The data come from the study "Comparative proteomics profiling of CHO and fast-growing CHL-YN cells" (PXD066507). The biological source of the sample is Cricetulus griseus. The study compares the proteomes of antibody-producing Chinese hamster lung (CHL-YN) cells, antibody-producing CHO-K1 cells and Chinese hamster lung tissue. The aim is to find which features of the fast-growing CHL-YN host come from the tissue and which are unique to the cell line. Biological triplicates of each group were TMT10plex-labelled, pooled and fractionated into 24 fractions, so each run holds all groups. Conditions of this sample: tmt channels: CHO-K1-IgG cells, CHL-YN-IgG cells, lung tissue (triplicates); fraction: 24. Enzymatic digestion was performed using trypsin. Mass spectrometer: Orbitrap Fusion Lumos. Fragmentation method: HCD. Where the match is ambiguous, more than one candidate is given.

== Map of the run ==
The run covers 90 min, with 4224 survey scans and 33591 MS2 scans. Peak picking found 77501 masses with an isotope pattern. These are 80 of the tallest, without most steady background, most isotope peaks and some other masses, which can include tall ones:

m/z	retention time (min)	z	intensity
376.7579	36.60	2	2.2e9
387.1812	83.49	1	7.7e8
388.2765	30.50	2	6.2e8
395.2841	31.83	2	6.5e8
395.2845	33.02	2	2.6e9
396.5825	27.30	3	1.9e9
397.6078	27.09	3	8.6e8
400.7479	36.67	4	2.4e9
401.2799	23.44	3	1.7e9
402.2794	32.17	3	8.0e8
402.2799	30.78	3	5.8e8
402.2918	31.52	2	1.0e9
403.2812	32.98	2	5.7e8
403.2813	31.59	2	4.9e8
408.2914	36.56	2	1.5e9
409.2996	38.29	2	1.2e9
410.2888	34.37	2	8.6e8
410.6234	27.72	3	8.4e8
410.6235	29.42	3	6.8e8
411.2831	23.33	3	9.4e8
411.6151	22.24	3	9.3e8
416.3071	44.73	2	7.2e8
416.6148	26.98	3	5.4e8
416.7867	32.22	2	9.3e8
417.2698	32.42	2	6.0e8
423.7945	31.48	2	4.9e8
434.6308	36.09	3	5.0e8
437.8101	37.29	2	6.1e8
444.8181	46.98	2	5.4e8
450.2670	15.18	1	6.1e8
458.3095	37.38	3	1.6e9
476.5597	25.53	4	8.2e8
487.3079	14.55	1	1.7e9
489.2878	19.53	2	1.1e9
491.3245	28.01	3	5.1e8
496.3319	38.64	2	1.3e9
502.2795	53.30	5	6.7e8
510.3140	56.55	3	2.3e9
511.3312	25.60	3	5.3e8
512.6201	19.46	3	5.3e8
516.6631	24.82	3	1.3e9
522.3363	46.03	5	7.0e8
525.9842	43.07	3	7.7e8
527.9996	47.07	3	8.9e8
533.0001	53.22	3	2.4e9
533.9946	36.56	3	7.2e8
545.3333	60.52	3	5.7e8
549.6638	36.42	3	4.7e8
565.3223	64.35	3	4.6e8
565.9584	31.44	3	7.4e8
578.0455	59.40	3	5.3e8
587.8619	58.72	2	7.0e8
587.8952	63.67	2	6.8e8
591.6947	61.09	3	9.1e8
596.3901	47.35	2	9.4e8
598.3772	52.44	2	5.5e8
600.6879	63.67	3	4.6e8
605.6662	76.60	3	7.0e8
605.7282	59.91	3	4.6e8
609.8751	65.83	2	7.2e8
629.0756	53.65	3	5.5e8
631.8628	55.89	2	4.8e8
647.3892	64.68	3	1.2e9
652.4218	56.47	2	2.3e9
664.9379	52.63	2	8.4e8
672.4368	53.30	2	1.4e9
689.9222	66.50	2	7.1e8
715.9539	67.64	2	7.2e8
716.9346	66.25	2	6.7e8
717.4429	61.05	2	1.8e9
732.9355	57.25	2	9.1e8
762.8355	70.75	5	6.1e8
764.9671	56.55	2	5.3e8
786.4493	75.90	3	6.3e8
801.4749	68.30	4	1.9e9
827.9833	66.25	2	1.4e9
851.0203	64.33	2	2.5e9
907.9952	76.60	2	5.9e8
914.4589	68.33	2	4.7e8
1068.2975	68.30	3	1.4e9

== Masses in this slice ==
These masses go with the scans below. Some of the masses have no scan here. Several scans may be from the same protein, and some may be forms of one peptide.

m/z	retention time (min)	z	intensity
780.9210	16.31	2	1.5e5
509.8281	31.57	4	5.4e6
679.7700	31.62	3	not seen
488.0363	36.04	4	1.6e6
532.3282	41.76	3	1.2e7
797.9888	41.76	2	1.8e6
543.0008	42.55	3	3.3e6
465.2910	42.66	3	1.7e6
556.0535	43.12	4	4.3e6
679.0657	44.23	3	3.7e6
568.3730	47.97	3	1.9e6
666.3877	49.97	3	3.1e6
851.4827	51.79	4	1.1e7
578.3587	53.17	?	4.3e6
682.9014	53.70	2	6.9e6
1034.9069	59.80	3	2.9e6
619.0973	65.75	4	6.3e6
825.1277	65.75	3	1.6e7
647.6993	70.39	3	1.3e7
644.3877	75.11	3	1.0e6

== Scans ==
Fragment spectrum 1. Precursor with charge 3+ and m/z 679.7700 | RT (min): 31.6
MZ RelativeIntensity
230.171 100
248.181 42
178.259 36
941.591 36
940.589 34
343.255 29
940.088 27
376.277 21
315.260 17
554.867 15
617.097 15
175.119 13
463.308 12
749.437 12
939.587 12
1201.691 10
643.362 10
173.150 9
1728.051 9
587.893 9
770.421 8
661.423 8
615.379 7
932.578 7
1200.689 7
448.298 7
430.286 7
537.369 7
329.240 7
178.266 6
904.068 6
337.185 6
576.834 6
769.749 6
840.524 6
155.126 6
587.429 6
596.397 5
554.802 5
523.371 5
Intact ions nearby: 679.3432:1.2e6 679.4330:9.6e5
Best match: (+229.16)-K(+229.16)K(+229.16)ETISTANK(+229.16) via the M+1 peak
Certainty: strong, 85%
From: Kinetochore protein SPC25 (Spc25, G3GU82)
Fragment annotation: 230.171 [whole tag], 376.277 [y1], 749.437 [y5], 587.893 [b4 2+], 537.369 [b3 2+], 587.429 [b1]

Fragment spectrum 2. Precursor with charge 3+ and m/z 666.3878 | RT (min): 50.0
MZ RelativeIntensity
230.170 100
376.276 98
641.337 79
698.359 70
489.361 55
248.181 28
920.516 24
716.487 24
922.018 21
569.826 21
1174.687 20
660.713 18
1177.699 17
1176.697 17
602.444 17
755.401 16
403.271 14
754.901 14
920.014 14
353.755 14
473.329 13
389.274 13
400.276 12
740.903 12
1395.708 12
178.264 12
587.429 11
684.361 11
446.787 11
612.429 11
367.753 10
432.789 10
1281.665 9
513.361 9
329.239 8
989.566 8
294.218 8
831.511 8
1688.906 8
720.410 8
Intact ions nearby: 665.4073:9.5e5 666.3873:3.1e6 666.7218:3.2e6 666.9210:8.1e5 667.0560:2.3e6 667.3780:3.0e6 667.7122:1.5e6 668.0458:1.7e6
Best match: (+229.16)-K(+229.16)FASGGC(+57.02)DNLIK(+229.16)
Certainty: very strong, 99%
From: Protein SEC13 homolog (Sec13, G3GX44)
Fragment annotation: 230.170 [whole tag], 376.276 [y1], 641.337 [b8 2+], 698.359 [b9 2+], 489.361 [y2], 716.487 [y4], 660.713 [prec-NH3 3+], 602.444 [y3], 755.401 [b10 2+ isotope], 403.271 [b3 2+], 754.901 [b10 2+], 1395.708 [b9], 587.429 [b1], 446.787 [b4 2+], 367.753 [b2 2+], 1281.665 [b8], 294.218 [b1 2+], 831.511 [y5]

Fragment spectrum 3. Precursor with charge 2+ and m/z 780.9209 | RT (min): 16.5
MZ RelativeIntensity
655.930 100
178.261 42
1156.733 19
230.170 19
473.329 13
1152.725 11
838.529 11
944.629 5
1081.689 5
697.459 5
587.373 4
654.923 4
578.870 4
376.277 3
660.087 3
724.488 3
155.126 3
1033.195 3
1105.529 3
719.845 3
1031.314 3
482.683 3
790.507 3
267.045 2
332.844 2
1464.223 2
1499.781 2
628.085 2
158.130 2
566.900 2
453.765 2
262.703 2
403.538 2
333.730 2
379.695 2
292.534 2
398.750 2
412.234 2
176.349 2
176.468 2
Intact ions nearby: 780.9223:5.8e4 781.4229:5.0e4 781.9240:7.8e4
Best match: no reliable match

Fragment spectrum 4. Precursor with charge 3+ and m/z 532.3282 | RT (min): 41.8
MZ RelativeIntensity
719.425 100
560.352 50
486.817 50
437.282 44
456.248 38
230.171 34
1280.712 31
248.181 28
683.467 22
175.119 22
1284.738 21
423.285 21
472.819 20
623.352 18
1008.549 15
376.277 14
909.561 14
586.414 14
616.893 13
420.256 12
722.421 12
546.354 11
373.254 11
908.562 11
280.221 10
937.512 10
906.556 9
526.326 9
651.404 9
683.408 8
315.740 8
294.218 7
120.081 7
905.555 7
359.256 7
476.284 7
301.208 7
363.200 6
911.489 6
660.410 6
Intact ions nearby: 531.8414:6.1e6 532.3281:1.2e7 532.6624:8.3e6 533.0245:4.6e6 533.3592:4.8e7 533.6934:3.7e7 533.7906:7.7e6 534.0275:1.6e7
Best match: (+229.16)-K(+229.16)ASQVFISTR
Certainty: very strong, 99%
From: Flavin-containing monooxygenase (Fmo2, A0A3L7HJG5)
Fragment annotation: 560.352 [b6 2+], 486.817 [b5 2+], 437.282 [b4 2+], 230.171 [whole tag], 175.119 [y1], 623.352 [y5], 1008.549 [y9], 616.893 [b7 2+], 722.421 [y6], 373.254 [b3 2+], 937.512 [y8], 526.326 [prec-H2O 3+], 651.404 [b8-H2O 2+], 294.218 [b1 2+], 120.081 [Imm-F], 476.284 [y4], 363.200 [y3], 660.410 [b8 2+]

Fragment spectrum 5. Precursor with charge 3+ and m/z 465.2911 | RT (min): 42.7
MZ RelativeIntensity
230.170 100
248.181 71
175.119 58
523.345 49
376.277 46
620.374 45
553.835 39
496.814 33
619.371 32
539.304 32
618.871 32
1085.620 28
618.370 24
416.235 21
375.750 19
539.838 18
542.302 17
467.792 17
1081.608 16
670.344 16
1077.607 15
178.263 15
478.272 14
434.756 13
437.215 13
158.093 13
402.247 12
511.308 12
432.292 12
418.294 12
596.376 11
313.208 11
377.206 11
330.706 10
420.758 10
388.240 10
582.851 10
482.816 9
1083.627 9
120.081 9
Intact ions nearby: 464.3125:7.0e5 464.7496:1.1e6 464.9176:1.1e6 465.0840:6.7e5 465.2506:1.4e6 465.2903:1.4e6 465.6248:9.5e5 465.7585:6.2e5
Best match: (+229.16)-YK(+229.16)IENIR
Certainty: very strong, 98%
From: Ubiquitin carboxyl-terminal hydrolase (Uchl5, G3HUN1)
Fragment annotation: 230.170 [whole tag], 175.119 [y1], 553.835 [b5 2+], 496.814 [b4 2+], 375.750 [b2 2+], 158.093 [y1-NH3], 402.247 [y3], 432.292 [b3 2+]

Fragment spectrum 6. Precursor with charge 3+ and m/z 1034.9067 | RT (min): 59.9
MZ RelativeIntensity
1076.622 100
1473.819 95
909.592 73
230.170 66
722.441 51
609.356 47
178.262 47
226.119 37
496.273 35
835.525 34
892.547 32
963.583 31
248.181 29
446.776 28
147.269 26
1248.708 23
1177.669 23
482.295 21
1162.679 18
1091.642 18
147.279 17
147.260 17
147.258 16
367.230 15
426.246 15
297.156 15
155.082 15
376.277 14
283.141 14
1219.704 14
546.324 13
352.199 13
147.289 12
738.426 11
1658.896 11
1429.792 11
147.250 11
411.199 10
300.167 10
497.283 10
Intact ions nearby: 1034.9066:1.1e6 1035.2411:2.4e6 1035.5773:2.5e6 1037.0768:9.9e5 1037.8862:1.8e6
Best match: (+229.16)-HELLLGAAGAGPGAGQPQATPGALLQAGPPR
Certainty: very strong, 99%
From: U5 small nuclear ribonucleoprotein 40 kDa protein (Snrnp40, A0A8C2LIM2)
Fragment annotation: 1076.622 [y11], 1473.819 [y15], 230.170 [whole tag], 722.441 [b4], 609.356 [b3], 226.119 [internal-QP], 496.273 [b2], 835.525 [b5], 892.547 [b6], 963.583 [b7], 446.776 [b6 2+], 1248.708 [y13], 1177.669 [y12], 482.295 [b7 2+], 1162.679 [b10], 1091.642 [b9], 367.230 [b1], 426.246 [y4], 297.156 [internal-PQA], 155.082 [internal-GP], 283.141 [internal-GQP], 1219.704 [b11], 546.324 [b9 2+], 352.199 [y3-NH3], 738.426 [y7], 1658.896 [y17], 411.199 [internal-GQPQ], 497.283 [y5]

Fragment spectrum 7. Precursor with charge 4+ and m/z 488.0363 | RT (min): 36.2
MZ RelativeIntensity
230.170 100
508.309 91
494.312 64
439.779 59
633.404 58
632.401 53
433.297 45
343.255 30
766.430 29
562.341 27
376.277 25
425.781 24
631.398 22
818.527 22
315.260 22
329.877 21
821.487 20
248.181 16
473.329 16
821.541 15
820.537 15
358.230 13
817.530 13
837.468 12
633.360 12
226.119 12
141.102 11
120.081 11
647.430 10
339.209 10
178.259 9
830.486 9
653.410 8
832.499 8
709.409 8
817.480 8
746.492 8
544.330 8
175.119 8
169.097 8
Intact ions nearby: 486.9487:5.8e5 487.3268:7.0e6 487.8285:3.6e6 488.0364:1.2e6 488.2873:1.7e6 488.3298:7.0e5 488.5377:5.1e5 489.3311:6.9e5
Best match: (+229.16)-QYK(+229.16)HPAGFEGK(+229.16)
Certainty: very strong, 99%
From: Flavin-containing monooxygenase (Fmo2, A0A3L7HJG5)
Fragment annotation: 230.170 [whole tag], 508.309 [b4 2+], 439.779 [b3 2+], 433.297 [y2], 766.430 [y5], 562.341 [y3], 376.277 [y1], 358.230 [b1], 837.468 [y6], 226.119 [internal-PAG], 120.081 [Imm-F], 339.209 [b4 3+], 709.409 [y4], 544.330 [y3-H2O]

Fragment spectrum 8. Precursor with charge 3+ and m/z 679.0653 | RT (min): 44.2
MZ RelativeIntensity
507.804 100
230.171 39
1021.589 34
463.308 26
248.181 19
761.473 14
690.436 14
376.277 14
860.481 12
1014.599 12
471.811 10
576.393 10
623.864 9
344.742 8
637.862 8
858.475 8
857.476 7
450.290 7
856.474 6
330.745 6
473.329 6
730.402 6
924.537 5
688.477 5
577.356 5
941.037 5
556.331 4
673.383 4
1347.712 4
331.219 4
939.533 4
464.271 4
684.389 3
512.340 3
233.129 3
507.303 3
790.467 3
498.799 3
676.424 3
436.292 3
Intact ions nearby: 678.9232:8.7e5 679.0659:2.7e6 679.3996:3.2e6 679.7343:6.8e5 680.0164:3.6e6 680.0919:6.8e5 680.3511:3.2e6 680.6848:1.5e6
Best match: (+229.16)-TK(+229.16)PNDPYANLSK(+229.16)
Certainty: very strong, 99%
From: ATP-binding cassette sub-family F member 1 (Abcf1, A0A9J7J6T0)
Fragment annotation: 507.804 [b5 2+], 230.171 [whole tag], 1021.589 [y7], 463.308 [y2], 761.473 [y5], 690.436 [y4], 376.277 [y1], 1014.599 [b5], 576.393 [y3], 344.742 [b2 2+], 637.862 [b7 2+], 450.290 [b4 2+], 730.402 [b9 2+], 924.537 [y6], 688.477 [b2], 556.331 [b6 2+], 673.383 [b8 2+], 1347.712 [y10], 331.219 [b1], 684.389 [internal-K(+229.16)PND], 498.799 [b5-H2O 2+]

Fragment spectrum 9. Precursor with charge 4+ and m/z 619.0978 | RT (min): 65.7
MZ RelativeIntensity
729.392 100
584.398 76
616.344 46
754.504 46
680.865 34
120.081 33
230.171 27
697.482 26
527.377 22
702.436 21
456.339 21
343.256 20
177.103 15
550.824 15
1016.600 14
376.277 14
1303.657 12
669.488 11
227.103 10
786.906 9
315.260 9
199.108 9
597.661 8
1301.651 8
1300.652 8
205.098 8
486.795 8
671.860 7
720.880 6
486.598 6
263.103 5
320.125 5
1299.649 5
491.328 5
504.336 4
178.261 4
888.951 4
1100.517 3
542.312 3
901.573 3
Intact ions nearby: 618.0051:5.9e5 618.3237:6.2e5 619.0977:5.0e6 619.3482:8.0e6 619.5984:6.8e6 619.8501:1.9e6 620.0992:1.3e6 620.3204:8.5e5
Best match: (+229.16)-ILAGLGFDPEMQNRPTQK(+229.16)
Certainty: very strong, 99%
From: ATP-binding cassette sub-family F member 1 (Abcf1, A0A9J7J6T0)
Fragment annotation: 729.392 [y10 2+], 584.398 [b4], 616.344 [y8 2+], 754.504 [b6], 680.865 [y9 2+], 120.081 [Imm-F], 230.171 [whole tag], 697.482 [b5], 527.377 [b3], 702.436 [y4], 456.339 [b2], 343.256 [b1], 177.103 [internal-GF-CO], 550.824 [y7 2+], 1016.600 [b8], 376.277 [y1], 669.488 [a5], 227.103 [internal-PE], 786.906 [y11 2+], 315.260 [a1], 199.108 [internal-PT], 205.098 [internal-GF], 486.795 [y6 2+], 671.860 [y9-H2O 2+], 720.880 [y10-NH3 2+], 486.598 [y10 3+], 263.103 [internal-FD], 320.125 [internal-GFD], 504.336 [y2], 888.951 [y13 2+], 542.312 [y7-NH3 2+], 901.573 [b7]

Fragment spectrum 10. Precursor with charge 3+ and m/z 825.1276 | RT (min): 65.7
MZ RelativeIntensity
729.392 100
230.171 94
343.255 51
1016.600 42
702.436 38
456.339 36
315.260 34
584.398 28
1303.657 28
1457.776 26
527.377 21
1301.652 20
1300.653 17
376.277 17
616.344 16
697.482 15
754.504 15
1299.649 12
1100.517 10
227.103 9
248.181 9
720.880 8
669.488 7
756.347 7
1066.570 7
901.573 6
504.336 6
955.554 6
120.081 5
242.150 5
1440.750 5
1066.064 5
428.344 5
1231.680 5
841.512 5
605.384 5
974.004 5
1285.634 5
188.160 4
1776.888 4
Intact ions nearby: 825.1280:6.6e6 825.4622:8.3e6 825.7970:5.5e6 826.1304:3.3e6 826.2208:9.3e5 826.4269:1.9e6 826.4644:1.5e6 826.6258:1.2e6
The same neutral mass as scan 9, in a different charge state and at about the same time. Recurring here: scan 9's b6, b7, b8, y1, y2, y4, y8 2+ and y10 2+.
Best match: (+229.16)-ILAGLGFDPEMQNRPTQK(+229.16)
Certainty: very strong, 99%
From: ATP-binding cassette sub-family F member 1 (Abcf1, A0A9J7J6T0)
Fragment annotation: 729.392 [y10 2+], 230.171 [whole tag], 343.255 [b1], 1016.600 [b8], 702.436 [y4], 456.339 [b2], 315.260 [a1], 584.398 [b4], 1457.776 [y10], 527.377 [b3], 376.277 [y1], 616.344 [y8 2+], 697.482 [b5], 754.504 [b6], 227.103 [internal-PE], 720.880 [y10-NH3 2+], 669.488 [a5], 756.347 [internal-PEMQNR], 1066.570 [y17 2+ isotope], 901.573 [b7], 504.336 [y2], 955.554 [y6-NH3], 120.081 [Imm-F], 242.150 [internal-LAG], 1440.750 [y10-NH3], 1066.064 [y17 2+], 428.344 [a2], 1231.680 [y8], 841.512 [y5-NH3], 605.384 [y3], 974.004 [y15 2+], 1776.888 [y13]

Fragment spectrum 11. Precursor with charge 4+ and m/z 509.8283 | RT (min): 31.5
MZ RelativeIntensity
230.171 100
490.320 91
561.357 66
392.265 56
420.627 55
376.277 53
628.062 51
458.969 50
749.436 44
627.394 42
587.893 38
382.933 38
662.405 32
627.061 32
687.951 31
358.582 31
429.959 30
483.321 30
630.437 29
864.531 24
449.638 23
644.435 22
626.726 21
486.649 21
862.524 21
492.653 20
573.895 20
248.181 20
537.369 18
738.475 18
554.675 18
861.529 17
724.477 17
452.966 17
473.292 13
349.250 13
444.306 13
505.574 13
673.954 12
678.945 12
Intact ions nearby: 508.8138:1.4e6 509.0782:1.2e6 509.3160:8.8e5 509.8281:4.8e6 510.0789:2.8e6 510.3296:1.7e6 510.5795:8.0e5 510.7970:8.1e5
Best match: (+229.16)-K(+229.16)K(+229.16)ETISTANK(+229.16)
Certainty: very strong, 99%
From: Kinetochore protein SPC25 (Spc25, G3GU82)
Fragment annotation: 230.171 [whole tag], 490.320 [y2], 561.357 [y3], 392.265 [b4 3+], 376.277 [y1], 458.969 [b6 3+], 749.436 [y5], 587.893 [b4 2+], 662.405 [y4], 687.951 [b6 2+], 358.582 [b3 3+], 429.959 [b5 3+], 644.435 [b5 2+], 862.524 [y6], 492.653 [b7 3+], 537.369 [b3 2+], 738.475 [b7 2+], 473.292 [y2-NH3], 505.574 [prec-NH3 4+], 678.945 [b6-H2O 2+]

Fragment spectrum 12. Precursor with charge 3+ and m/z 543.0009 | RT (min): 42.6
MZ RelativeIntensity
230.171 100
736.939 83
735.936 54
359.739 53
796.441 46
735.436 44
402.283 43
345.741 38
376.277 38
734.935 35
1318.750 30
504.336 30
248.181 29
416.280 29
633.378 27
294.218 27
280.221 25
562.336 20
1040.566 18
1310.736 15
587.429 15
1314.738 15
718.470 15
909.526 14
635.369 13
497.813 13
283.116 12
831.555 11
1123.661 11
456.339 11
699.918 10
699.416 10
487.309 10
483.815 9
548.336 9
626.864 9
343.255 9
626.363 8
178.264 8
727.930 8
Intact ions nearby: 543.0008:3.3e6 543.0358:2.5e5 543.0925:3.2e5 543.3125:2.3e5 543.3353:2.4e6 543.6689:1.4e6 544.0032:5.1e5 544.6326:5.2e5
Best match: (+229.16)-K(+229.16)MIYEQK(+229.16)
Certainty: very strong, 99%
From: Ubiquitin carboxyl-terminal hydrolase (Uchl5, G3HUN1)
Fragment annotation: 230.171 [whole tag], 359.739 [b2 2+], 796.441 [y4], 376.277 [y1], 504.336 [y2], 416.280 [b3 2+], 633.378 [y3], 294.218 [b1 2+], 562.336 [b5 2+], 1040.566 [y6], 587.429 [b1], 718.470 [b2], 909.526 [y5], 497.813 [b4 2+], 831.555 [b3], 1123.661 [b5], 487.309 [y2-NH3], 626.864 [b6 2+ isotope], 626.363 [b6 2+]

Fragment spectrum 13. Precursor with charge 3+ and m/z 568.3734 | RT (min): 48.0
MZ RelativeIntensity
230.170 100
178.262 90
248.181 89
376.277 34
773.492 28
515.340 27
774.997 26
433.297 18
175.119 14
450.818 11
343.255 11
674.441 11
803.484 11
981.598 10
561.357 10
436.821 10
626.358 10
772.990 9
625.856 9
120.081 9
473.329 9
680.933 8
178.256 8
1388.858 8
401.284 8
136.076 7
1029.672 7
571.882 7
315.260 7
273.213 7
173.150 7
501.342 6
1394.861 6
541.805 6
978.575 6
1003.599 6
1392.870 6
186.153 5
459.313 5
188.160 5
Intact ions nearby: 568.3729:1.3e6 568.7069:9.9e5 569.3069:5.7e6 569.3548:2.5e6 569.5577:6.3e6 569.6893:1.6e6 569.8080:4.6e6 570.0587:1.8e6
Best match: (+229.16)-IK(+229.16)TVELQGK(+229.16)
Certainty: very strong, 99%
From: small monomeric GTPase (Rab10, A0A8C2MKJ3)
Fragment annotation: 230.170 [whole tag], 376.277 [y1], 515.340 [b5 2+], 433.297 [y2], 450.818 [b4 2+], 343.255 [b1], 674.441 [y4], 803.484 [y5], 561.357 [y3], 680.933 [y8 2+], 401.284 [b3 2+], 1029.672 [b5], 571.882 [b6 2+], 315.260 [a1], 1003.599 [y7]

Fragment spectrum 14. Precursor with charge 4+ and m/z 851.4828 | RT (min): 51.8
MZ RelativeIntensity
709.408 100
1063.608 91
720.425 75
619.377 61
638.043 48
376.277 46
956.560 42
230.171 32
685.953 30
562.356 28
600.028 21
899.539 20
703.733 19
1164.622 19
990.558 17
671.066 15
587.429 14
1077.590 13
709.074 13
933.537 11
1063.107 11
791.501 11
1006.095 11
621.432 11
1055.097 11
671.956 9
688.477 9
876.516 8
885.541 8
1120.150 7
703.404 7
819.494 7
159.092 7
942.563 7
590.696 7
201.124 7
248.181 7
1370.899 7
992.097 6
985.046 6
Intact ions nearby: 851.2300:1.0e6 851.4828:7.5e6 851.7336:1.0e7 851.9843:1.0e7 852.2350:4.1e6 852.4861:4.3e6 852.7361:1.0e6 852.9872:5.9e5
Best match: (+229.16)-K(+229.16)TPVK(+229.16)EPNSENVDISSGGGVTGWK(+229.16)
Certainty: very strong, 99%
From: small monomeric GTPase (Rab10, A0A8C2MKJ3)
Fragment annotation: 709.408 [b13 3+], 1063.608 [b13 2+], 720.425 [y4], 619.377 [y3], 638.043 [b11 3+], 376.277 [y1], 956.560 [b11 2+], 230.171 [whole tag], 685.953 [b6 2+], 562.356 [y2], 600.028 [b10 3+], 899.539 [b10 2+], 1164.622 [y10], 990.558 [y8], 671.066 [b12 3+], 587.429 [b1], 1077.590 [y9], 933.537 [y7], 791.501 [b8 2+], 1006.095 [b12 2+], 621.432 [b5 2+], 1055.097 [b13-NH3 2+], 688.477 [b2], 876.516 [y6], 1120.150 [b14 2+], 703.404 [y4-NH3], 819.494 [y5], 159.092 [Imm-W], 201.124 [internal-IS], 1370.899 [b6]

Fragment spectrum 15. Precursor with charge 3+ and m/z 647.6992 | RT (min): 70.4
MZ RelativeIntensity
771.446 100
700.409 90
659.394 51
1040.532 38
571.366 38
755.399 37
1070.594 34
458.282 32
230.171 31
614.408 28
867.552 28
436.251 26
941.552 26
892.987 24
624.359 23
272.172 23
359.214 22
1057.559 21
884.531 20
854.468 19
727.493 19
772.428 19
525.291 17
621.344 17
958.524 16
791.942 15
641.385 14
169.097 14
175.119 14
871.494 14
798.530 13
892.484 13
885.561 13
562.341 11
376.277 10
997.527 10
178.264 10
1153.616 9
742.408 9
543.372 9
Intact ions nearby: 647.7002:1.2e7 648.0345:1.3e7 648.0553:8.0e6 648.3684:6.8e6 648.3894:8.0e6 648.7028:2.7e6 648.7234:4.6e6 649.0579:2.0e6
Best match: (+229.16)-EVLEALGEVMVNRPR
Certainty: very strong, 99%
From: ATP-binding cassette sub-family F member 1 (Abcf1, A0A9J7J6T0)
Fragment annotation: 771.446 [b5], 700.409 [b4], 1040.532 [y9-NH3], 571.366 [b3], 755.399 [y6-NH3], 1070.594 [b8], 458.282 [b2], 230.171 [whole tag], 436.251 [y7 2+], 941.552 [b7], 624.359 [y5-NH3], 272.172 [y2], 359.214 [b1], 1057.559 [y9], 884.531 [b6], 854.468 [y7-NH3], 772.428 [y6], 525.291 [y4-NH3], 621.344 [y11 2+], 791.942 [y14 2+], 641.385 [y5], 175.119 [y1], 871.494 [y7], 1153.616 [y10-NH3], 742.408 [y13 2+], 543.372 [a3]
Likely co-fragmented peptide: (+229.16)-LISALASVPAMPGEK(+229.16)/3 at m/z 648.05, with 376.277 [y1], 562.341 [y3], 614.408 [b4], 659.394 [y4], 727.493 [b5], 798.530 [b6], 885.561 [b7], 958.524 [y7]

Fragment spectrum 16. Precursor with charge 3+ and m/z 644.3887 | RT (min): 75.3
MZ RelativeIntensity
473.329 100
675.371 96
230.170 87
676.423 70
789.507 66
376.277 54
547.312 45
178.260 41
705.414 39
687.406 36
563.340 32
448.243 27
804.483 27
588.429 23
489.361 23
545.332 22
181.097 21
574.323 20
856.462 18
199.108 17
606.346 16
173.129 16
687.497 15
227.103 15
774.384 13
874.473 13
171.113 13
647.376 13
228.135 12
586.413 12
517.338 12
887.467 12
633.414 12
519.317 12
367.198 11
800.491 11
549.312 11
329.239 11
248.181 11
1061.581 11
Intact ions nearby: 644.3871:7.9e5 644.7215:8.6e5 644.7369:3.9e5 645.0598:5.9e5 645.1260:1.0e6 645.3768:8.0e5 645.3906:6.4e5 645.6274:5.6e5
Best match: (+229.16)-VSFLIPEC(+57.02)GLLPK(+229.16)
Certainty: very strong, 99%
From: Ribonuclease P 40 subunit (Rpp40, G3GZ25)
Fragment annotation: 473.329 [y2], 230.170 [whole tag], 676.423 [b4], 789.507 [b5], 376.277 [y1], 563.340 [b3], 545.332 [b3-H2O], 586.413 [y3], 329.239 [b1]

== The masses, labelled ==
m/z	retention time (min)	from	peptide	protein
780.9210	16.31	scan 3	unlabelled	-
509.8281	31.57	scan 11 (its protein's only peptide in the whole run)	(+229.16)-K(+229.16)K(+229.16)ETISTANK(+229.16)	Spc25 (rests on one peptide)
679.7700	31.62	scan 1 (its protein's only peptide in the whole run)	(+229.16)-K(+229.16)K(+229.16)ETISTANK(+229.16) via the M+1 peak	Spc25 (rests on one peptide)
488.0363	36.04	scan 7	(+229.16)-QYK(+229.16)HPAGFEGK(+229.16)	Fmo2
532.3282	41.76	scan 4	(+229.16)-K(+229.16)ASQVFISTR	Fmo2
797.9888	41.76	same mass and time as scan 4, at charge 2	(+229.16)-K(+229.16)ASQVFISTR	Fmo2
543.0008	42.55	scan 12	(+229.16)-K(+229.16)MIYEQK(+229.16)	Uchl5
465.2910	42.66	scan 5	(+229.16)-YK(+229.16)IENIR	Uchl5
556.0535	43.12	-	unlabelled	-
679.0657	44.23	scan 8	(+229.16)-TK(+229.16)PNDPYANLSK(+229.16)	Abcf1
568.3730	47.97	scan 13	(+229.16)-IK(+229.16)TVELQGK(+229.16)	Rab10
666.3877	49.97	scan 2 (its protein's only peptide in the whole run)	(+229.16)-K(+229.16)FASGGC(+57.02)DNLIK(+229.16)	Sec13 (rests on one peptide)
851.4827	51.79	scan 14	(+229.16)-K(+229.16)TPVK(+229.16)EPNSENVDISSGGGVTGWK(+229.16)	Rab10
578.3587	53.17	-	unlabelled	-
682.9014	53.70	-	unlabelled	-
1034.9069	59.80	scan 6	(+229.16)-HELLLGAAGAGPGAGQPQATPGALLQAGPPR	Snrnp40
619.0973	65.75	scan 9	(+229.16)-ILAGLGFDPEMQNRPTQK(+229.16)	Abcf1
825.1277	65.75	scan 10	(+229.16)-ILAGLGFDPEMQNRPTQK(+229.16)	Abcf1
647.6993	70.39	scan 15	(+229.16)-EVLEALGEVMVNRPR	Abcf1
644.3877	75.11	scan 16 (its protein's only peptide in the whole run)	(+229.16)-VSFLIPEC(+57.02)GLLPK(+229.16)	Rpp40 (rests on one peptide)

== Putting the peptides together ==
- Scans 4 and 7: 2 peptides of Flavin-containing monooxygenase (Fmo2, A0A3L7HJG5). These scans cover residues 175-185 and 206-215 of its 535 residues.
- Scans 5 and 12: 2 peptides of Ubiquitin carboxyl-terminal hydrolase (Uchl5, G3HUN1). These scans cover residues 228-234 and 281-287 of its 329 residues.
- Scans 8, 9, 10 and 15: 3 peptides of ATP-binding cassette sub-family F member 1 (Abcf1, A0A9J7J6T0). These scans cover residues 242-253, 432-449 and 828-842 of its 843 residues.
- Scans 13 and 14: 2 peptides of small monomeric GTPase (Rab10, A0A8C2MKJ3). These scans cover residues 48-56 and 173-196 of its 200 residues.